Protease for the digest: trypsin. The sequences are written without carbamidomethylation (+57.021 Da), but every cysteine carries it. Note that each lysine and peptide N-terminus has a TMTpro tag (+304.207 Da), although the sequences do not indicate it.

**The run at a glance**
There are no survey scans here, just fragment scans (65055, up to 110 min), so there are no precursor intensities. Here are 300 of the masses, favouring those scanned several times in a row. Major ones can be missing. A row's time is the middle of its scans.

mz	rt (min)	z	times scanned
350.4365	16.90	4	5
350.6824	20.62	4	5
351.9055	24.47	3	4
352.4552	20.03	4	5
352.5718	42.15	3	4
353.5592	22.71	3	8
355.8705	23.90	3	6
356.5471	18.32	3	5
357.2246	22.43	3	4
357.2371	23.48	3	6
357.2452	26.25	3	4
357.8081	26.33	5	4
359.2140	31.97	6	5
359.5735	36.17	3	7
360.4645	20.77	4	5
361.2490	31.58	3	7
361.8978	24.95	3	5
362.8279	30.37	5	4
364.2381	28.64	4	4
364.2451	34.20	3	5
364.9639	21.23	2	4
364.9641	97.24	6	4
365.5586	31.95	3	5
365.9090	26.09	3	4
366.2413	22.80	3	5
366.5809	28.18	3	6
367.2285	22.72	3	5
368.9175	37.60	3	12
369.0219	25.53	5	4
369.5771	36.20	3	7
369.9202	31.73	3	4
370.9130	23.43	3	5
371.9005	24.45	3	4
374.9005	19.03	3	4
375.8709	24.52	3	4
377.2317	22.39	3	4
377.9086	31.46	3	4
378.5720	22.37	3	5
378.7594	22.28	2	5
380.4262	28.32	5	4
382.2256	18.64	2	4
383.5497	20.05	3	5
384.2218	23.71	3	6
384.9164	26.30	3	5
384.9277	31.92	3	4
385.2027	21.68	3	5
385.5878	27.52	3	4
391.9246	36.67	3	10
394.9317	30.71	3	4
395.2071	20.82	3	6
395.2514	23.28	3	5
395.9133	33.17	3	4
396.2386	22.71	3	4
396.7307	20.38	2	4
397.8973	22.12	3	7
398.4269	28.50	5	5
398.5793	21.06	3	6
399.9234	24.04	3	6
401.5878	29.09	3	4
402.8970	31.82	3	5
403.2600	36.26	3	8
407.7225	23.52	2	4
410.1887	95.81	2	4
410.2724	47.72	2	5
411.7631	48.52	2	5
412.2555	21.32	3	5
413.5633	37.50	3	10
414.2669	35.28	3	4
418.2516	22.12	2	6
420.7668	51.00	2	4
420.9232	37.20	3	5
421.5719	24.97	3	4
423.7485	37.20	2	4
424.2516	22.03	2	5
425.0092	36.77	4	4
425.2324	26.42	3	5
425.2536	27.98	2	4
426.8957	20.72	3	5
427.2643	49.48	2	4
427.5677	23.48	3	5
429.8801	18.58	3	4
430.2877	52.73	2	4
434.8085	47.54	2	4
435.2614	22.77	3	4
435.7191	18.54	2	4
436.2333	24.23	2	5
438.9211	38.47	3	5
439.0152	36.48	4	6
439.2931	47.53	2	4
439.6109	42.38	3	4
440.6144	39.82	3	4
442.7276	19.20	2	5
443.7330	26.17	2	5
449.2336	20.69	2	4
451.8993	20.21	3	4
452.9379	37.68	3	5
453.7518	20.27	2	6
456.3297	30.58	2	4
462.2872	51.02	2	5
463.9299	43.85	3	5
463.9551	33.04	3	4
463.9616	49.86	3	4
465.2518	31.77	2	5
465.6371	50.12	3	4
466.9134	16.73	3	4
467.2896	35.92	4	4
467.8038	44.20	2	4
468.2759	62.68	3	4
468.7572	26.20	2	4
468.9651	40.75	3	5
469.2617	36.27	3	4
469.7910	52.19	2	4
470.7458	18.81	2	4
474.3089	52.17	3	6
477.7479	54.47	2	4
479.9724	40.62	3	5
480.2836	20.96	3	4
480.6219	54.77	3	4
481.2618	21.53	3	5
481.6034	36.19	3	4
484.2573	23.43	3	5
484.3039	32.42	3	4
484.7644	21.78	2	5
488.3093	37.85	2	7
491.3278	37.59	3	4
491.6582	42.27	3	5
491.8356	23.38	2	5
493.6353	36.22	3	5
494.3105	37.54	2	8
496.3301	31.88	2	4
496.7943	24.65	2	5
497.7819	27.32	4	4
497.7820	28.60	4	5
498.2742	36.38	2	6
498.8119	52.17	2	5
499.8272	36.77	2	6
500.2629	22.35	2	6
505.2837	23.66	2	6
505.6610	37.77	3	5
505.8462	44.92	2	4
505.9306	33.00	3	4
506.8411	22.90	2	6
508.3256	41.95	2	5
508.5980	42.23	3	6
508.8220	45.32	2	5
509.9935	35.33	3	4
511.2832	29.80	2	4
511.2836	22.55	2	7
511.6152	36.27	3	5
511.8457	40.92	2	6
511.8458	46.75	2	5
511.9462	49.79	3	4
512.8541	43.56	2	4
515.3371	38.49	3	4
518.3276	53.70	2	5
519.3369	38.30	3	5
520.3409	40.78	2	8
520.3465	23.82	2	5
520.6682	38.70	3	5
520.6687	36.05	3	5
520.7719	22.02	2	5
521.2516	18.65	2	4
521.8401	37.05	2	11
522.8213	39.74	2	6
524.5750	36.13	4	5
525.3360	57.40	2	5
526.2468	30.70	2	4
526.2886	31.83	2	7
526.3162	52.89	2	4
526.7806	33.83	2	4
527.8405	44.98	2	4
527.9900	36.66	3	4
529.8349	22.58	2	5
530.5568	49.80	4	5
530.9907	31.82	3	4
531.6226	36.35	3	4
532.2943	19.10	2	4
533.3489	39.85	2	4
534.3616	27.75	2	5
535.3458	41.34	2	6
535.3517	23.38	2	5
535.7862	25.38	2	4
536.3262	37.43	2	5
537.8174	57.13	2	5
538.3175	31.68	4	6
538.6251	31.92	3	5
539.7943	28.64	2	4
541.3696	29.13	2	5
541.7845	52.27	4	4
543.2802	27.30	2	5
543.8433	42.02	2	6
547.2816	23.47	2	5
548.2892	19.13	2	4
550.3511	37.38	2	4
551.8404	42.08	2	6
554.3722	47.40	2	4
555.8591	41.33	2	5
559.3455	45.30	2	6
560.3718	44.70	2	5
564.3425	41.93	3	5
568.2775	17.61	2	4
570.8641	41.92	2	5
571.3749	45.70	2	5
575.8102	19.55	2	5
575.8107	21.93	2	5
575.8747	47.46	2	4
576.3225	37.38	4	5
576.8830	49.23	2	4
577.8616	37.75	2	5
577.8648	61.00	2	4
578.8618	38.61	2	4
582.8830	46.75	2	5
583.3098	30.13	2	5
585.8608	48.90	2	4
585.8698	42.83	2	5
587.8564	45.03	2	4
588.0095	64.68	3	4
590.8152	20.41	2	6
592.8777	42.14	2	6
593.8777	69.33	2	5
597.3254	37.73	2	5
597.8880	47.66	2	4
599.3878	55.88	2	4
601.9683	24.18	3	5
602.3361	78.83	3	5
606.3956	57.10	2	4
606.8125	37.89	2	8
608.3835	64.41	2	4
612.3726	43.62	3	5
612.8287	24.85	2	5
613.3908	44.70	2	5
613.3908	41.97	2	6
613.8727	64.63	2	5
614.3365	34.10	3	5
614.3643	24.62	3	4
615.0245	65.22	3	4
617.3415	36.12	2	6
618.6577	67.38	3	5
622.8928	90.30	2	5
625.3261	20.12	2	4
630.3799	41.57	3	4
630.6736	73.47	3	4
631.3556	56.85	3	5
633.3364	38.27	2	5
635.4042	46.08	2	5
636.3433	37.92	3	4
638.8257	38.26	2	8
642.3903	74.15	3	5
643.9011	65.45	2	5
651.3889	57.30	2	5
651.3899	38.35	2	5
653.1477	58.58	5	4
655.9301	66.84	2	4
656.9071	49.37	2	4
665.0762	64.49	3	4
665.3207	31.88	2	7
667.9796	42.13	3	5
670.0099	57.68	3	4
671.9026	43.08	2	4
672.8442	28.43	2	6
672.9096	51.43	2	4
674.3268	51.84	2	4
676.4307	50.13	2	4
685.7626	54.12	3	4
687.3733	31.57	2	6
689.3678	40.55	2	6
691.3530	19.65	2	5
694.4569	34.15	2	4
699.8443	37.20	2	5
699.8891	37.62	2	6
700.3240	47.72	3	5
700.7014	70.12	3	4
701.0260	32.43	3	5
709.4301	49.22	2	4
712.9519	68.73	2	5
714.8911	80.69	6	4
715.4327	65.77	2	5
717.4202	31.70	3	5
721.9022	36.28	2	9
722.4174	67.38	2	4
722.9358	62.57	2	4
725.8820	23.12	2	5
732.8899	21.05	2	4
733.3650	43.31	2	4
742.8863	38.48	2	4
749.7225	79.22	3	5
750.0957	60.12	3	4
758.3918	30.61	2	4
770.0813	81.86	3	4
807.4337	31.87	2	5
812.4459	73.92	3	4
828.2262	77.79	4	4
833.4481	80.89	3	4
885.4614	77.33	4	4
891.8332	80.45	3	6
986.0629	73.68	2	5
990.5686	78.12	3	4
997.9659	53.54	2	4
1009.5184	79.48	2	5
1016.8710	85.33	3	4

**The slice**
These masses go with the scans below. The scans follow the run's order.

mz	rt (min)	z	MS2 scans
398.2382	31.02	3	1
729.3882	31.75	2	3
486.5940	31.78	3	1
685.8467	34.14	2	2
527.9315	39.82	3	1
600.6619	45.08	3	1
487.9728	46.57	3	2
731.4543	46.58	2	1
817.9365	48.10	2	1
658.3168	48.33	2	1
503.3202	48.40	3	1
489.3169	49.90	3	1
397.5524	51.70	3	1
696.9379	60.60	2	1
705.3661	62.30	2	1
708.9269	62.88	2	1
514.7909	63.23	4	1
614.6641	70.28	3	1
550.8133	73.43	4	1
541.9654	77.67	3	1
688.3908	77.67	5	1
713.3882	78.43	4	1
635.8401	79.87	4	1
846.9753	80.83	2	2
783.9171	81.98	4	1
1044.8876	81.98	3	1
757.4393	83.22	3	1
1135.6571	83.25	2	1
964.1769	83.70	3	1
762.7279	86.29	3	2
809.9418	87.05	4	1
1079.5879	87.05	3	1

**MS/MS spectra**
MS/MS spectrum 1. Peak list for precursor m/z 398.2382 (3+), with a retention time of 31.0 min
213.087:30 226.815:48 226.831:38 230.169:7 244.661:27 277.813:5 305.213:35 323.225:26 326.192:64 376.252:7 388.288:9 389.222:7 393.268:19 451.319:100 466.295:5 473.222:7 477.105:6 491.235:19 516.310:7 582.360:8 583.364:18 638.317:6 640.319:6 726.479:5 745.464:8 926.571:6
What it could be: unknown

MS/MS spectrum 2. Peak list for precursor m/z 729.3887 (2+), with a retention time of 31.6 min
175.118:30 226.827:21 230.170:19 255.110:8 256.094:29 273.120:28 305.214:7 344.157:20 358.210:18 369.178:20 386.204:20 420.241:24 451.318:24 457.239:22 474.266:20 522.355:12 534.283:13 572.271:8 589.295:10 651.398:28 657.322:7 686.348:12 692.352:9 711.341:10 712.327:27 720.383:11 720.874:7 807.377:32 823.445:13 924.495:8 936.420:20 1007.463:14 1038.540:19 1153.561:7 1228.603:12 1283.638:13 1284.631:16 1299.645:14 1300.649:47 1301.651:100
What it could be:
* DNTGDEAK (confidence 0.99)
Peaks accounted for: 255.110 int NTG-H2O, 273.120 int NTG, 305.214 whole tag, 420.241 b1, 451.318 y1, 522.355 y2, 534.283 b2, 651.398 y3, 692.352 b4, 720.383 p-H2O²⁺, 720.874 p-NH3²⁺, 807.377 b5, 823.445 y5, 924.495 y6, 936.420 b6, 1007.463 b7, 1038.540 y7

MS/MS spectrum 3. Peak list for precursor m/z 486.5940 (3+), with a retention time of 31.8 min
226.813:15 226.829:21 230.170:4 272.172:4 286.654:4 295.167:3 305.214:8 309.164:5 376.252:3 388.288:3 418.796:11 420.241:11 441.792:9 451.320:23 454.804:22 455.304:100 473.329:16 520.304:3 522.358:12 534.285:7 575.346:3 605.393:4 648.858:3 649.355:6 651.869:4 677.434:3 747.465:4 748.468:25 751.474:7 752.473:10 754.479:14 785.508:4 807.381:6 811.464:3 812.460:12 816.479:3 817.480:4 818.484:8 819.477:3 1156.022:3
The same neutral mass as scan 2, at another charge and at about the same time. The peaks in common include scan 2's b1, b2, b5, y1 and y2.
What it could be:
* DNTGDEAK (confidence 0.90)
Peaks accounted for: 305.214 whole tag, 420.241 b1, 451.320 y1, 522.358 y2, 534.285 b2, 807.381 b5

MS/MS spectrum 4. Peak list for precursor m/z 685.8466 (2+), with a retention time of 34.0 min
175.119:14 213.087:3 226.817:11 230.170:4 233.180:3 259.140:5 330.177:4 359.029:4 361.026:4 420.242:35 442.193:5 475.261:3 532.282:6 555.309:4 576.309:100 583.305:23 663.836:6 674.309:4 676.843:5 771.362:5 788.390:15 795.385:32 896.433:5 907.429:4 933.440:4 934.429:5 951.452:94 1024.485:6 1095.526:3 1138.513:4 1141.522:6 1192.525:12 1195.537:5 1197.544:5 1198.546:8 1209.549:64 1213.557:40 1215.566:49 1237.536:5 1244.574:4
What it could be:
* DYPDTQATR (confidence 0.99)
Peaks accounted for: 175.119 y1, 213.087 int PD, 259.140 y2-NH3, 330.177 y3-NH3, 420.242 b1, 442.193 int PDTQ, 475.261 y4, 555.309 a2, 576.309 y5, 583.305 b2, 674.309 y6-NH3, 676.843 p-H2O²⁺, 771.362 y7-NH3, 788.390 y7, 795.385 b4, 896.433 b5, 933.440 y8-H2O, 934.429 y8-NH3, 951.452 y8, 1024.485 b6, 1095.526 b7

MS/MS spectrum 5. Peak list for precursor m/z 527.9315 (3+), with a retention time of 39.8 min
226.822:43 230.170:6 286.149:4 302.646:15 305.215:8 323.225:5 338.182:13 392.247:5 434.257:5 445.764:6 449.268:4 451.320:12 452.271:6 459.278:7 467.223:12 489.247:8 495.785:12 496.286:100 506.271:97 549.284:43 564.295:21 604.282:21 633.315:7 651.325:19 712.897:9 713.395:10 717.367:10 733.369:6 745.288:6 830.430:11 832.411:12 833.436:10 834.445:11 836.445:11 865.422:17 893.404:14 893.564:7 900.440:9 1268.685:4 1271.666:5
What it could be:
* SGDSVDIHEYR (confidence 0.99)
Peaks accounted for: 302.646 y4²⁺, 305.215 whole tag, 338.182 y2, 392.247 b1, 449.268 b2, 467.223 y3, 549.284 b8-H2O²⁺, 564.295 b3, 604.282 y4, 633.315 b4-H2O, 651.325 b4, 717.367 y5, 865.422 b6

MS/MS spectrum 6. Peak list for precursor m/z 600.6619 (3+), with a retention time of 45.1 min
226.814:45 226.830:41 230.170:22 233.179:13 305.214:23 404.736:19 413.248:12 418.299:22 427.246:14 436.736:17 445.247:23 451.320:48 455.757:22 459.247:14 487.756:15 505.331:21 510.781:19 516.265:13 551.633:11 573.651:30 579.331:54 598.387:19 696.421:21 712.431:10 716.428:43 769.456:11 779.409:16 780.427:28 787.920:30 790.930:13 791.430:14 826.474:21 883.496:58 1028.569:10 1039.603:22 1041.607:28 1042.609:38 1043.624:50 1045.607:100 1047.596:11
What it could be:
* LM(ox)TNHGGGNFK (confidence 0.99)
Peaks accounted for: 305.214 whole tag, 418.299 b1, 451.320 y1, 459.247 b5²⁺, 487.756 b6²⁺, 510.781 y7²⁺, 516.265 b7²⁺, 579.331 p-CH4SO³⁺, 598.387 y2, 712.431 y3, 716.428 b4-CH4SO, 769.456 y4, 780.427 b4, 826.474 y5, 883.496 y6

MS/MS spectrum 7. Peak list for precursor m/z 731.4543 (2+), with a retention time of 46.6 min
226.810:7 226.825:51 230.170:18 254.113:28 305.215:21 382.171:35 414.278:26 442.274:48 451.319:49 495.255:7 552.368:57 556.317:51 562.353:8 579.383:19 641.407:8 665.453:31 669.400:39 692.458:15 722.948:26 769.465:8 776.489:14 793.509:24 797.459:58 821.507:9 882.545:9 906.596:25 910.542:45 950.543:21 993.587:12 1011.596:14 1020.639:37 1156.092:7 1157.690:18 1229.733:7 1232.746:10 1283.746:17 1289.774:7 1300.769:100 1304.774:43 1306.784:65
What it could be:
* HNLQITK (confidence 0.99)
Peaks accounted for: 305.215 whole tag, 414.278 a1, 442.274 b1, 451.319 y1, 552.368 y2, 556.317 b2, 641.407 a3, 665.453 y3, 669.400 b3, 722.948 p-NH3²⁺, 769.465 a4, 776.489 y4-NH3, 793.509 y4, 797.459 b4, 882.545 a5, 906.596 y5, 910.542 b5, 993.587 b6-H2O, 1011.596 b6, 1020.639 y6

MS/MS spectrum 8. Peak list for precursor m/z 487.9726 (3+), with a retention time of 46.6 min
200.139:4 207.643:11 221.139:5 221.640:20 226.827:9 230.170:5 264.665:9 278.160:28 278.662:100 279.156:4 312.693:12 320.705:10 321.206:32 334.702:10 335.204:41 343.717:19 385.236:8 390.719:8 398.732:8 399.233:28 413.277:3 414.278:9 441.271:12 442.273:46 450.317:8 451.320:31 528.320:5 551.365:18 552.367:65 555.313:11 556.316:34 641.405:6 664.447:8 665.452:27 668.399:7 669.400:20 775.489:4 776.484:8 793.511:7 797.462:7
Same neutral mass as scan 7, in a different charge state and at about the same time. The peaks in common include that scan's b1, b2, b3, b4, y1, y2, y3 and y4.
What it could be:
* HNLQITK (confidence 0.99)
Peaks accounted for: 221.640 b1²⁺, 278.662 b2²⁺, 335.204 b3²⁺, 390.719 b4-NH3²⁺, 399.233 b4²⁺, 414.278 a1, 442.273 b1, 451.320 y1, 528.320 a2, 552.367 y2, 556.316 b2, 641.405 a3, 665.452 y3, 669.400 b3, 776.484 y4-NH3, 793.511 y4, 797.462 b4

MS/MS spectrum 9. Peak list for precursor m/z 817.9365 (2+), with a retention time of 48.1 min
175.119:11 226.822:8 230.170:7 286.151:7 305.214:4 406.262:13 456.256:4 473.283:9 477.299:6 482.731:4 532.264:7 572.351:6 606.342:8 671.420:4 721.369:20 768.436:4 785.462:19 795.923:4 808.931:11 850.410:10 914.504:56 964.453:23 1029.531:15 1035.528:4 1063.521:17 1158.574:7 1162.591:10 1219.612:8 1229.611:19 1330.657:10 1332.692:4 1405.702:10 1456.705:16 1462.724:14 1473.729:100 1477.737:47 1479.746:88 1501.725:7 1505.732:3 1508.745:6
What it could be:
* TAEDENVVGLQR (confidence 0.99)
Peaks accounted for: 175.119 y1, 286.151 y2-NH3, 305.214 whole tag, 406.262 b1, 456.256 y4-NH3, 473.283 y4, 477.299 b2, 572.351 y5, 606.342 b3, 671.420 y6, 721.369 b4, 768.436 y7-NH3, 785.462 y7, 808.931 p-H2O²⁺, 850.410 b5, 914.504 y8, 964.453 b6, 1029.531 y9, 1035.528 a7, 1063.521 b7, 1158.574 y10, 1162.591 b8, 1219.612 b9, 1229.611 y11, 1332.692 b10

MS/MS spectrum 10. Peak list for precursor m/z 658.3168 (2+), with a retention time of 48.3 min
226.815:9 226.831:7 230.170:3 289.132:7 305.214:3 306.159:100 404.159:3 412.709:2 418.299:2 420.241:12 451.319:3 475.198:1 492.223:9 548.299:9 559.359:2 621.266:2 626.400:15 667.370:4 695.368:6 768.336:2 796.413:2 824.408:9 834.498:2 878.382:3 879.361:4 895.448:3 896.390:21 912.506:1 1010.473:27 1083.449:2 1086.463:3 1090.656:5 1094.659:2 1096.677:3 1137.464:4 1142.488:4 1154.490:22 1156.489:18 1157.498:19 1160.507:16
What it could be:
* DQFEADMR (confidence 0.99)
Peaks accounted for: 289.132 y2-NH3, 305.214 whole tag, 306.159 y2, 404.159 y3-NH3, 420.241 b1, 475.198 y4-NH3, 492.223 y4, 548.299 b2, 621.266 y5, 667.370 a3, 695.368 b3, 768.336 y6, 796.413 a4, 824.408 b4, 878.382 y7-H2O, 879.361 y7-NH3, 895.448 b5, 896.390 y7, 1010.473 b6

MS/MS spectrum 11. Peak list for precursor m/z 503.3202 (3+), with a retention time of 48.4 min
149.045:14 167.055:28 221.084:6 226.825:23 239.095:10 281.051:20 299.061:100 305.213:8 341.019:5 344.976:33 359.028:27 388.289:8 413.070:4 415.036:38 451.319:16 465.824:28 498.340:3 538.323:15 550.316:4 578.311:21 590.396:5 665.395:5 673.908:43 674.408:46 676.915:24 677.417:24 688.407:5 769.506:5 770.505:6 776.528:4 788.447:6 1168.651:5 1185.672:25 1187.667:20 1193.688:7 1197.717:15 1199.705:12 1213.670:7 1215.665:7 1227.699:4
What it could be:
* SGEPLIRK (confidence 0.90)
Peaks accounted for: 305.213 whole tag, 451.319 y1, 465.824 y5²⁺, 550.316 a3, 578.311 b3, 590.396 y2-NH3, 788.447 b5

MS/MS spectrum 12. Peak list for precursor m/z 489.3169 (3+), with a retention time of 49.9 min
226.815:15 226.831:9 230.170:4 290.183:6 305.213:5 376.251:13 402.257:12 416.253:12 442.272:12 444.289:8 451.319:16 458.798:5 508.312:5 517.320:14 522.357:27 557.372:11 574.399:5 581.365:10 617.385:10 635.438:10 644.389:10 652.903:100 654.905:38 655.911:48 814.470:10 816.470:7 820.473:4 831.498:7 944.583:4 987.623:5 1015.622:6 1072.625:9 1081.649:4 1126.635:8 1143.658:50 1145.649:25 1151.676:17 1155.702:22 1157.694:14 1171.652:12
What it could be:
* RLQELAK (confidence 0.85)
* RIQELAK (confidence 0.10)
The sequence fits with Ile and with Leu.
Peaks accounted for, assuming the first: 305.213 whole tag, 416.253 b4²⁺, 451.319 y1, 508.312 b6²⁺, 522.357 y2, 557.372 b2-NH3, 574.399 b2, 635.438 y3, 814.470 b4-NH3, 831.498 b4, 944.583 b5, 987.623 y6-H2O, 1015.622 b6

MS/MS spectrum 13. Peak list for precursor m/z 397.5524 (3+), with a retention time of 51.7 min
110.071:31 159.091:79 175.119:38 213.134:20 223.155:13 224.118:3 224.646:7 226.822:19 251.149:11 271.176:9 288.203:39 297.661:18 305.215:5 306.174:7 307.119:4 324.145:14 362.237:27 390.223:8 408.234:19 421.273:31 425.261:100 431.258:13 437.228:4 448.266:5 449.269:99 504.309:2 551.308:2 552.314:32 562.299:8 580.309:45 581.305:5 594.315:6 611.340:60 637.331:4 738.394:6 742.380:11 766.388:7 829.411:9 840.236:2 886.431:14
What it could be:
* GSMWHIR (confidence 0.99)
Peaks accounted for: 110.071 immonium H, 159.091 immonium W, 175.119 y1, 213.134 y3²⁺, 223.155 int HI-CO, 251.149 int HI, 271.176 y2-NH3, 288.203 y2, 297.661 y4-NH3²⁺, 305.215 whole tag, 306.174 y4²⁺, 324.145 int WH, 362.237 b1, 408.234 y3-NH3, 421.273 a2, 425.261 y3, 431.258 b2-H2O, 437.228 int WHI, 449.269 b2, 552.314 a3, 562.299 b3-H2O, 580.309 b3, 594.315 y4-NH3, 611.340 y4, 738.394 a4, 742.380 y5, 766.388 b4, 829.411 y6

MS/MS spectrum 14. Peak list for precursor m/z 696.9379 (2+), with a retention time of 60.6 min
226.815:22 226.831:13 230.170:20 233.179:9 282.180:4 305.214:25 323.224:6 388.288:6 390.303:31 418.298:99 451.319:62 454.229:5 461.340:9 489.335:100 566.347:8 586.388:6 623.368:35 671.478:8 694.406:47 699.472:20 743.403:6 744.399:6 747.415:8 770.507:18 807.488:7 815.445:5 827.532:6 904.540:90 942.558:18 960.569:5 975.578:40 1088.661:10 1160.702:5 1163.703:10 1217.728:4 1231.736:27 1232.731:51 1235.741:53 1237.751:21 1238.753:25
What it could be:
* LAPIAGDK (confidence 0.99)
Peaks accounted for: 282.180 int API, 305.214 whole tag, 390.303 a1, 418.298 b1, 451.319 y1, 454.229 int PIAGD, 461.340 a2, 489.335 b2, 566.347 y2, 586.388 b3, 623.368 y3, 671.478 a4, 694.406 y4, 699.472 b4, 770.507 b5, 807.488 y5, 827.532 b6, 904.540 y6, 942.558 b7, 975.578 y7

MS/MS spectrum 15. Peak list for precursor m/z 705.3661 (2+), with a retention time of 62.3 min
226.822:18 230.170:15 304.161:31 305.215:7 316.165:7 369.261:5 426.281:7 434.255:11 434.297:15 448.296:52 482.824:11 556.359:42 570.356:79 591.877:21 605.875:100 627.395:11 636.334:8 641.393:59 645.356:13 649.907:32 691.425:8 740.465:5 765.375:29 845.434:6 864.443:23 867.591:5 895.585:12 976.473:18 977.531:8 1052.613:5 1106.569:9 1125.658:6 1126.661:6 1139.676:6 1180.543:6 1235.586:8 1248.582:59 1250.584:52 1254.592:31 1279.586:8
What it could be:
* EMAEVLEER (confidence 0.99)
Peaks accounted for: 304.161 y2, 305.215 whole tag, 434.255 b1, 636.334 b3, 645.356 y5, 765.375 b4, 845.434 y7, 864.443 b5, 976.473 y8, 977.531 b6, 1106.569 b7

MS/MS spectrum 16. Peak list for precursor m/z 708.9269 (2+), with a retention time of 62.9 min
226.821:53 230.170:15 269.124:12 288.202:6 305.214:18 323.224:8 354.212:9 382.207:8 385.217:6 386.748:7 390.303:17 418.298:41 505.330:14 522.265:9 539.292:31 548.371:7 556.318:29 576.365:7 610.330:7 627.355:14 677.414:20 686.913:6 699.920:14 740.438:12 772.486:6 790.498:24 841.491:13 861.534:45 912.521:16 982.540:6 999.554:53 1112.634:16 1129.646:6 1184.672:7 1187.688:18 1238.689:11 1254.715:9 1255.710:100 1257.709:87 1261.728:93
What it could be:
* LSATLAPGNIR (confidence 0.99)
Peaks accounted for: 269.124 int PGN, 288.202 y2, 305.214 whole tag, 382.207 int PGNI, 385.217 y3-NH3, 390.303 a1, 418.298 b1, 505.330 b2, 539.292 y5-NH3, 548.371 a3, 556.318 y5, 576.365 b3, 610.330 y6-NH3, 627.355 y6, 677.414 b4, 699.920 p-H2O²⁺, 740.438 y7, 772.486 b5-H2O, 790.498 b5, 841.491 y8, 861.534 b6, 912.521 y9, 999.554 y10, 1112.634 b9-NH3, 1129.646 b9

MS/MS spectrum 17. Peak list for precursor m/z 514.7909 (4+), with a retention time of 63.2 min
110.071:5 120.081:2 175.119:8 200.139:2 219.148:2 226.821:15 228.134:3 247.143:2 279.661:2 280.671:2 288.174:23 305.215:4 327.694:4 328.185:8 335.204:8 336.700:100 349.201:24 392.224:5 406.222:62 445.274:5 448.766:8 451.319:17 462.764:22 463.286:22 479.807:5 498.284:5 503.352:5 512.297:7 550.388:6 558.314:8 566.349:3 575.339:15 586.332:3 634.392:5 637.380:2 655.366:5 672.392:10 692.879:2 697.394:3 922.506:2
What it could be:
* GTPHNIVFVDPPFRR (confidence 0.99)
Peaks accounted for: 110.071 immonium H, 120.081 immonium F, 175.119 y1, 200.139 int NI-CO, 219.148 int VF-CO, 228.134 int NI, 247.143 int VF, 279.661 y4-NH3²⁺, 288.174 y4²⁺, 305.215 whole tag, 328.185 y5-NH3²⁺, 336.700 y5²⁺, 349.201 b4²⁺, 406.222 b5²⁺, 445.274 b2-H2O, 462.764 b6²⁺, 463.286 b2, 498.284 int PPFR, 512.297 b7²⁺, 558.314 y4-NH3, 575.339 y4, 655.366 y5-NH3, 672.392 y5, 692.879 b10²⁺, 697.394 b4

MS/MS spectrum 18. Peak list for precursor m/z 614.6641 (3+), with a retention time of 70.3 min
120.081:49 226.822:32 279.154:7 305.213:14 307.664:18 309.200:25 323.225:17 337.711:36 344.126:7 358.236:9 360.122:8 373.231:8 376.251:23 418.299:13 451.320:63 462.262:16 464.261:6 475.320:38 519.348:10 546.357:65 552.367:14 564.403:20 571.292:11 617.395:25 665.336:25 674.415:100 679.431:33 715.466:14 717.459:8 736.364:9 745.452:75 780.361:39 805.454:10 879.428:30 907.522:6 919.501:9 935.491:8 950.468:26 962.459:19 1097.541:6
What it could be:
* AVAAGAFAVDNSAAFR (confidence 0.99)
Peaks accounted for: 120.081 immonium F, 305.213 whole tag, 376.251 b1, 464.261 y4, 475.320 b2, 546.357 b3, 617.395 b4, 665.336 y6, 674.415 b5, 717.459 a6, 745.452 b6, 780.361 y7, 879.428 y8, 950.468 y9, 1097.541 y10

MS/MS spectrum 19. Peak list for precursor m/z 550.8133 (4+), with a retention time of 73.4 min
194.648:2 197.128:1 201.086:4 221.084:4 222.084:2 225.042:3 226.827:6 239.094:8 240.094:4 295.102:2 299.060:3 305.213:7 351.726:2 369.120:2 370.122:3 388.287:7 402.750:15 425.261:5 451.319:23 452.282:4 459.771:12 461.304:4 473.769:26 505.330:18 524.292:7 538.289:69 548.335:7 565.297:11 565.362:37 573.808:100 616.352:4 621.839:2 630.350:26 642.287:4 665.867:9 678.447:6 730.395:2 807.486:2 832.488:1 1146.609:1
What it could be: unassigned

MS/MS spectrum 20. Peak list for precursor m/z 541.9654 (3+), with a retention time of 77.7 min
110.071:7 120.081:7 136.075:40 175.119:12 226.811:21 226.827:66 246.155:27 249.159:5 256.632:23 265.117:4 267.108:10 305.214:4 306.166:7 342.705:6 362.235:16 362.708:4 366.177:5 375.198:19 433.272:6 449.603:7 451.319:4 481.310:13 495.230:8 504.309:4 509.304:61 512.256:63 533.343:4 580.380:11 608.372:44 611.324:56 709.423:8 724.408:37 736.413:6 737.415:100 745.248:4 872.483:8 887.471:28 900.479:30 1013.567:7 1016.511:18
What it could be:
* GFVEYLVHEAR (confidence 0.99)
Peaks accounted for: 110.071 immonium H, 120.081 immonium F, 136.075 immonium Y, 175.119 y1, 246.155 y2, 256.632 y4²⁺, 267.108 int HE, 305.214 whole tag, 306.166 y5²⁺, 362.235 b1, 362.708 y6²⁺, 366.177 int VHE, 375.198 y3, 481.310 a2, 495.230 y4-NH3, 509.304 b2, 512.256 y4, 580.380 a3, 608.372 b3, 611.324 y5, 709.423 a4, 724.408 y6, 737.415 b4, 872.483 a5, 887.471 y7, 900.479 b5, 1013.567 b6, 1016.511 y8

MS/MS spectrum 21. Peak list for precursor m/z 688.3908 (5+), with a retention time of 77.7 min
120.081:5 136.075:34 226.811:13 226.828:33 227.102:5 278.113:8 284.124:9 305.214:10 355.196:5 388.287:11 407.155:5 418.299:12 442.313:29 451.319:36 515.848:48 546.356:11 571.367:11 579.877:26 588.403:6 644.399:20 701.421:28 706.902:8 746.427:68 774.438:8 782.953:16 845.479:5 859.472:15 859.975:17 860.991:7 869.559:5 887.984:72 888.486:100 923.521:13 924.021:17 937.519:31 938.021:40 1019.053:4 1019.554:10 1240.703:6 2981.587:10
What it could be:
* IQLYVARDDLPEGVYNEQFKK (confidence 0.99)
Peaks accounted for: 120.081 immonium F, 136.075 immonium Y, 227.102 int PE, 278.113 int YN, 284.124 int PEG, 305.214 whole tag, 407.155 int YNE, 418.299 b1, 442.313 y2²⁺, 451.319 y1, 515.848 y3²⁺, 546.356 b2, 571.367 y4-NH3²⁺, 579.877 y4²⁺, 644.399 y5²⁺, 701.421 y6²⁺, 746.427 b10²⁺, 774.438 y7-NH3²⁺, 782.953 y7²⁺, 859.472 b12²⁺, 859.975 b12²⁺ isotope, 860.991 y9²⁺, 887.984 b13²⁺, 888.486 b13²⁺ isotope, 937.519 b14²⁺, 938.021 b14²⁺ isotope, 1019.053 b15²⁺

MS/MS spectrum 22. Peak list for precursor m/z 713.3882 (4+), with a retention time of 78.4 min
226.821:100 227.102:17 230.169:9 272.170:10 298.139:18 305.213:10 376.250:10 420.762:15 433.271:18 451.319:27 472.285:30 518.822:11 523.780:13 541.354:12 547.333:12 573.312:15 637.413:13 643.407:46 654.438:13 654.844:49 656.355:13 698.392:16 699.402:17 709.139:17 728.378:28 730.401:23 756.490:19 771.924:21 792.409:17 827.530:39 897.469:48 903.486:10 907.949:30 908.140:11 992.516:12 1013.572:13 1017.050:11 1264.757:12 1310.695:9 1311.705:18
What it could be:
* QNDREVVYFAGSSGPVWILRPR (confidence 0.99)
Peaks accounted for: 272.170 y2, 305.213 whole tag, 420.762 y6²⁺, 433.271 b1, 518.822 y8²⁺, 523.780 b6²⁺, 541.354 y4, 547.333 y9²⁺, 573.312 b7²⁺, 637.413 y5-NH3, 654.438 y5, 654.844 b8²⁺, 698.392 y13²⁺, 728.378 b9²⁺, 730.401 y19³⁺, 771.924 y14²⁺, 792.409 b11²⁺, 907.949 b14²⁺, 1017.050 y18²⁺

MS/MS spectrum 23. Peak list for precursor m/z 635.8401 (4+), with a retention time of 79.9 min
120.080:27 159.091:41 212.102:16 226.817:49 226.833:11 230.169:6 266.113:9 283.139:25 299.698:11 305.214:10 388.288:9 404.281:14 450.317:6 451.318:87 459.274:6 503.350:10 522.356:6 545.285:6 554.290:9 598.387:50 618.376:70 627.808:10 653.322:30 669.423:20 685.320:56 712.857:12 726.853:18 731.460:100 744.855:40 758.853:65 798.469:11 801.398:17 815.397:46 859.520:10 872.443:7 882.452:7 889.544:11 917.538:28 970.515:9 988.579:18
What it could be:
* ATYTQTHM(ox)DFIIEAFK (confidence 0.99)
Peaks accounted for: 120.080 immonium F, 299.698 y2²⁺, 305.214 whole tag, 451.318 y1, 545.285 b7-H2O²⁺, 554.290 b7²⁺, 598.387 y2, 627.808 b8²⁺, 669.423 y3, 685.320 b9²⁺, 758.853 b10²⁺, 798.469 y4, 815.397 b11²⁺, 970.515 b6

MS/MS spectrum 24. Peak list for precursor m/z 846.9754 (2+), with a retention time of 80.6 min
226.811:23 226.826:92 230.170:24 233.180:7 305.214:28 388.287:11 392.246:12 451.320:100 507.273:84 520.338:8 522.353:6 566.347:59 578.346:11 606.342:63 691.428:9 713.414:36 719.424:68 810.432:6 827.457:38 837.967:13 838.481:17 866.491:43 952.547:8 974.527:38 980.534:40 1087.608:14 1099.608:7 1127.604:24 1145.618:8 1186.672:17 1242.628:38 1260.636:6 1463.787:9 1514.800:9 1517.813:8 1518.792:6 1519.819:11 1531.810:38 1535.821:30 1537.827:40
What it could be:
* SDVLFNFN(deam)K (confidence 0.99)
Peaks accounted for: 305.214 whole tag, 392.246 b1, 451.320 y1, 507.273 b2, 566.347 y2, 578.346 a3, 606.342 b3, 691.428 a4, 713.414 y3, 719.424 b4, 810.432 y4-NH3, 827.457 y4, 837.967 p-H2O²⁺, 866.491 b5, 952.547 a6, 974.527 y5, 980.534 b6, 1087.608 y6, 1099.608 a7, 1127.604 b7, 1186.672 y7, 1242.628 b8

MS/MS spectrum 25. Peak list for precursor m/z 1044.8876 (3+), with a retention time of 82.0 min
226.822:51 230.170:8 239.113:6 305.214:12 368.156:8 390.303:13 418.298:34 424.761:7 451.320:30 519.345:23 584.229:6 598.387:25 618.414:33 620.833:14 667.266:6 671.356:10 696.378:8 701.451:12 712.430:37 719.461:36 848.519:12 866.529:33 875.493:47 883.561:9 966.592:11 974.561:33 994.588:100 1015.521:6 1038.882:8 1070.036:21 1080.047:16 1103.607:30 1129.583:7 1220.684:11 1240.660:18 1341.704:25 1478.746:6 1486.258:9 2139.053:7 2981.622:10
What it could be:
* LTVTFQPENGGETITHEVYNFK (confidence 0.99)
Peaks accounted for: 239.113 int TH, 305.214 whole tag, 368.156 int THE, 390.303 a1, 418.298 b1, 451.320 y1, 519.345 b2, 584.229 int PENGGE, 598.387 y2, 618.414 b3, 620.833 y7²⁺, 671.356 y8²⁺, 701.451 b4-H2O, 712.430 y3, 719.461 b4, 848.519 b5-H2O, 866.529 b5, 875.493 y4, 966.592 a6, 974.561 y5, 994.588 b6, 1015.521 b16²⁺, 1038.882 p-H2O³⁺, 1070.036 y16²⁺, 1080.047 b17²⁺, 1103.607 y6, 1129.583 b18²⁺, 1220.684 b8, 1240.660 y7, 1341.704 y8, 2139.053 y16

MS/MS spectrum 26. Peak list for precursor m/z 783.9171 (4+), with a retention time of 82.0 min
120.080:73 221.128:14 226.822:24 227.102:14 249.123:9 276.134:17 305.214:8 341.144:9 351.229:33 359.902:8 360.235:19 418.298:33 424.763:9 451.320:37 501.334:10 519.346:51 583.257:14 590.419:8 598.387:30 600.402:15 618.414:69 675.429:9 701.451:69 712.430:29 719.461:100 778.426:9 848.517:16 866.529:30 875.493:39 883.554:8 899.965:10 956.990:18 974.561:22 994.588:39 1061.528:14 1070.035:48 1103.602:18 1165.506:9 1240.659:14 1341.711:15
The same neutral mass as scan 25, in a different charge state and at about the same time. The peaks in common include scan 25's y2, y3, y4, y5, y6, y7, y8 and y16²⁺.
What it could be:
* LTVTFQPENGGETITHEVYNFK (confidence 0.99)
Peaks accounted for: 120.080 immonium F, 221.128 int TF-CO, 227.102 int PE, 249.123 int TF, 276.134 int FQ, 305.214 whole tag, 341.144 int PEN, 418.298 b1, 451.320 y1, 501.334 b2-H2O, 519.346 b2, 590.419 a3, 598.387 y2, 600.402 b3-H2O, 618.414 b3, 701.451 b4-H2O, 712.430 y3, 719.461 b4, 778.426 y10²⁺, 848.517 b5-H2O, 866.529 b5, 875.493 y4, 899.965 y13²⁺, 956.990 y14²⁺, 974.561 y5, 994.588 b6, 1061.528 y16-NH3²⁺, 1070.035 y16²⁺, 1103.602 y6, 1240.659 y7, 1341.711 y8

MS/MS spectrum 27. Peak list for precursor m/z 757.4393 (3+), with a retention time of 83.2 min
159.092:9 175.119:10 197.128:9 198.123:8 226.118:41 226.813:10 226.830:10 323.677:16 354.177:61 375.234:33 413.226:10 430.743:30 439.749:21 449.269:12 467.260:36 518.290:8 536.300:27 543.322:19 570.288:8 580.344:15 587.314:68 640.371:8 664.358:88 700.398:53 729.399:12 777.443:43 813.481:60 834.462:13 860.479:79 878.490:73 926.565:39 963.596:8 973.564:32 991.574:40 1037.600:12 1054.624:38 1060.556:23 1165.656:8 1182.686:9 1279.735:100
What it could be:
* SGSQLTIPQQLILPDTVR (confidence 0.99)
Peaks accounted for: 175.119 y1, 198.123 int PQ-CO, 226.118 int PQ, 354.177 int PQQ, 375.234 y3, 449.269 b2, 467.260 int IPQQ, 518.290 b3-H2O, 536.300 b3, 570.288 y5-NH3, 580.344 int PQQLI, 587.314 y5, 640.371 y11²⁺, 664.358 b4, 700.398 y6, 777.443 b5, 813.481 y7, 860.479 b6-H2O, 878.490 b6, 926.565 y8, 973.564 b7-H2O, 991.574 b7, 1037.600 y9-NH3, 1054.624 y9, 1165.656 y10-NH3, 1182.686 y10, 1279.735 y11

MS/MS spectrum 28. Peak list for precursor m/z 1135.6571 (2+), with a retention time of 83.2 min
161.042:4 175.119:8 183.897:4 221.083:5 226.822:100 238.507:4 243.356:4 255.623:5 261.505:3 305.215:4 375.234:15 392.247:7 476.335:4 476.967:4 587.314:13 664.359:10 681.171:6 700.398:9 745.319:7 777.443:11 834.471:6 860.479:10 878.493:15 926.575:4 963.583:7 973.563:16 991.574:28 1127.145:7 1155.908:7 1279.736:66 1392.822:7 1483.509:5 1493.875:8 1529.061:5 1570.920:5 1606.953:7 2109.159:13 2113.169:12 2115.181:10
The same neutral mass as scan 27, at another charge and at about the same time. Recurring here: scan 27's b6, b7, y1, y3, y5, y6, y8 and y11.
What it could be:
* SGSQLTIPQQLILPDTVR (confidence 0.99)
Peaks accounted for: 175.119 y1, 305.215 whole tag, 375.234 y3, 392.247 b1, 587.314 y5, 664.359 b4, 700.398 y6, 777.443 b5, 860.479 b6-H2O, 878.493 b6, 926.575 y8, 963.583 a7, 973.563 b7-H2O, 991.574 b7, 1127.145 p-NH3²⁺, 1279.736 y11, 1392.822 y12, 1493.875 y13, 1570.920 b12, 1606.953 y14

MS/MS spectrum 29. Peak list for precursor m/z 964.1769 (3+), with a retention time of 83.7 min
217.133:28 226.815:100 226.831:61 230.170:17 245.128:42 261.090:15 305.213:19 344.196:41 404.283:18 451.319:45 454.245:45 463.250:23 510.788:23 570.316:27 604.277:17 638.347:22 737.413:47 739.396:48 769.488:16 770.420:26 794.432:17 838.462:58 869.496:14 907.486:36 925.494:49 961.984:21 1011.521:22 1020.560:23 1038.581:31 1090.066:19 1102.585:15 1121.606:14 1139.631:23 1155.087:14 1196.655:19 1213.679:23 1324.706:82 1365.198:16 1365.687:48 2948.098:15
What it could be:
* VEGELMRPPGYPEYVVGMMK (confidence 0.90)
Peaks accounted for: 305.213 whole tag, 404.283 b1, 451.319 y1, 770.420 y4, 869.496 y5, 961.984 b14²⁺, 1011.521 b15²⁺, 1102.585 b7-NH3, 1155.087 b18²⁺

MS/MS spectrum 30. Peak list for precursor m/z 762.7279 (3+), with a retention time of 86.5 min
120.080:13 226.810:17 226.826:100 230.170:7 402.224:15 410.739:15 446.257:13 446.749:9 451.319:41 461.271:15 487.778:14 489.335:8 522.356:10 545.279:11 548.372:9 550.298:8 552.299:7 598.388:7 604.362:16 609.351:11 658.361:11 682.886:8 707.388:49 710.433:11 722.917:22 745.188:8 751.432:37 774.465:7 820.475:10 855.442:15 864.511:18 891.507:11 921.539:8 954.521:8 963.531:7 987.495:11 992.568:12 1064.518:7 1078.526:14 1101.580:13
What it could be:
* STVDLATEFVNM(ox)IQNQR (confidence 0.90)
Peaks accounted for: 120.080 immonium F, 545.279 y4, 658.361 y5, 707.388 b4, 820.475 b5, 855.442 y7-CH4SO, 891.507 b6, 992.568 b7, 1101.580 y9-CH4SO

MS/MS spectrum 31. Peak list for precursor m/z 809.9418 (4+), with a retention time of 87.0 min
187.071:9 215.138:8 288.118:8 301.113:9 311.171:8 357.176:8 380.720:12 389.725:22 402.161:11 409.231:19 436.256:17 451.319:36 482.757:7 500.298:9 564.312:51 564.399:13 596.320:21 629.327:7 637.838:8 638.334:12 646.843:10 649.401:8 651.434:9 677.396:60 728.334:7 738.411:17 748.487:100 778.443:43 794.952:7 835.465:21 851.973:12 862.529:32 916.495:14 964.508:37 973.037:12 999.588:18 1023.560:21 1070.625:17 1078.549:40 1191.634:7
What it could be:
* MQITGENITLENLYEIAHNPSIK (confidence 0.99)
Peaks accounted for: 187.071 int GE, 215.138 int IT, 288.118 int TGE, 301.113 int GEN, 357.176 int ENI, 402.161 int TGEN, 436.256 b1, 451.319 y1, 500.298 y6²⁺, 564.312 b2, 564.399 y2, 649.401 a3, 651.434 y3, 677.396 b3, 738.411 y10²⁺, 748.487 y4, 778.443 b4, 794.952 y11²⁺, 835.465 b5, 851.973 y12²⁺, 862.529 y5, 916.495 y13²⁺, 964.508 b6, 973.037 y14²⁺, 999.588 y6, 1023.560 y15²⁺, 1070.625 y7, 1078.549 b7, 1191.634 b8

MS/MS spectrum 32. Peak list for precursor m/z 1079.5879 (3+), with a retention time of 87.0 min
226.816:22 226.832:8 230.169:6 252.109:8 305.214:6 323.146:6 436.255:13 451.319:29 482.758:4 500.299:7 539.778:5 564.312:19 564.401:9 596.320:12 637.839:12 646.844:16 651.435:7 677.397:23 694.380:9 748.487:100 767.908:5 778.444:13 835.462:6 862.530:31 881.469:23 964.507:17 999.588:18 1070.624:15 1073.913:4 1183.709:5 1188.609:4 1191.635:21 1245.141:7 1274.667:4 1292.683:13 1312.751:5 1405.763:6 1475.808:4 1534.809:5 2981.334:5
Same neutral mass as scan 31, at another charge and at about the same time. Recurring here: scan 31's y1, y2, y3, y4, y5, y6, y6²⁺ and y7.
What it could be:
* MQITGENITLENLYEIAHNPSIK (confidence 0.99)
Peaks accounted for: 252.109 int HN, 305.214 whole tag, 323.146 int AHN, 436.255 b1, 451.319 y1, 500.299 y6²⁺, 564.312 b2, 564.401 y2, 651.435 y3, 677.397 b3, 748.487 y4, 778.444 b4, 835.462 b5, 862.530 y5, 964.507 b6, 999.588 y6, 1070.624 y7, 1073.913 p-NH3³⁺, 1183.709 y8, 1191.635 b8, 1245.141 b19²⁺, 1274.667 b9-H2O, 1292.683 b9, 1312.751 y9, 1405.763 b10, 1475.808 y10, 1534.809 b11

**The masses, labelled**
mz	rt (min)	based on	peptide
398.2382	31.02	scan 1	not assigned
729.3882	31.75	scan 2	DNTGDEAK
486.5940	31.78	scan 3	DNTGDEAK
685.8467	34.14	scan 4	DYPDTQATR
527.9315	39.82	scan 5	SGDSVDIHEYR
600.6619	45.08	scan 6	LM(ox)TNHGGGNFK
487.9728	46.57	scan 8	HNLQITK
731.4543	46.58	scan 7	HNLQITK
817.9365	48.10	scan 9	TAEDENVVGLQR
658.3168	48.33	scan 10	DQFEADMR
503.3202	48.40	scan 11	SGEPLIRK
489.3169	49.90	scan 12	RLQELAK
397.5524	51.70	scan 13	GSMWHIR
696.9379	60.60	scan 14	LAPIAGDK
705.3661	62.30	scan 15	EMAEVLEER
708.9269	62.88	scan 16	LSATLAPGNIR
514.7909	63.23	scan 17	GTPHNIVFVDPPFRR
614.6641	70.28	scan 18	AVAAGAFAVDNSAAFR
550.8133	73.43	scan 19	not assigned
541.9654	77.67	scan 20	GFVEYLVHEAR
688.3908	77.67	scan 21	IQLYVARDDLPEGVYNEQFKK
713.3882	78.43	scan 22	QNDREVVYFAGSSGPVWILRPR
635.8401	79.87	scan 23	ATYTQTHM(ox)DFIIEAFK
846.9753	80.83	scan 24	SDVLFNFN(deam)K
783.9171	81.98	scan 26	LTVTFQPENGGETITHEVYNFK
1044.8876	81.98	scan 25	LTVTFQPENGGETITHEVYNFK
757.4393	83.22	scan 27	SGSQLTIPQQLILPDTVR
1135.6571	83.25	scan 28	SGSQLTIPQQLILPDTVR
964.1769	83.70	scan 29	VEGELMRPPGYPEYVVGMMK
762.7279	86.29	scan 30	STVDLATEFVNM(ox)IQNQR
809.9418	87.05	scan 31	MQITGENITLENLYEIAHNPSIK
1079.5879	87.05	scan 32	MQITGENITLENLYEIAHNPSIK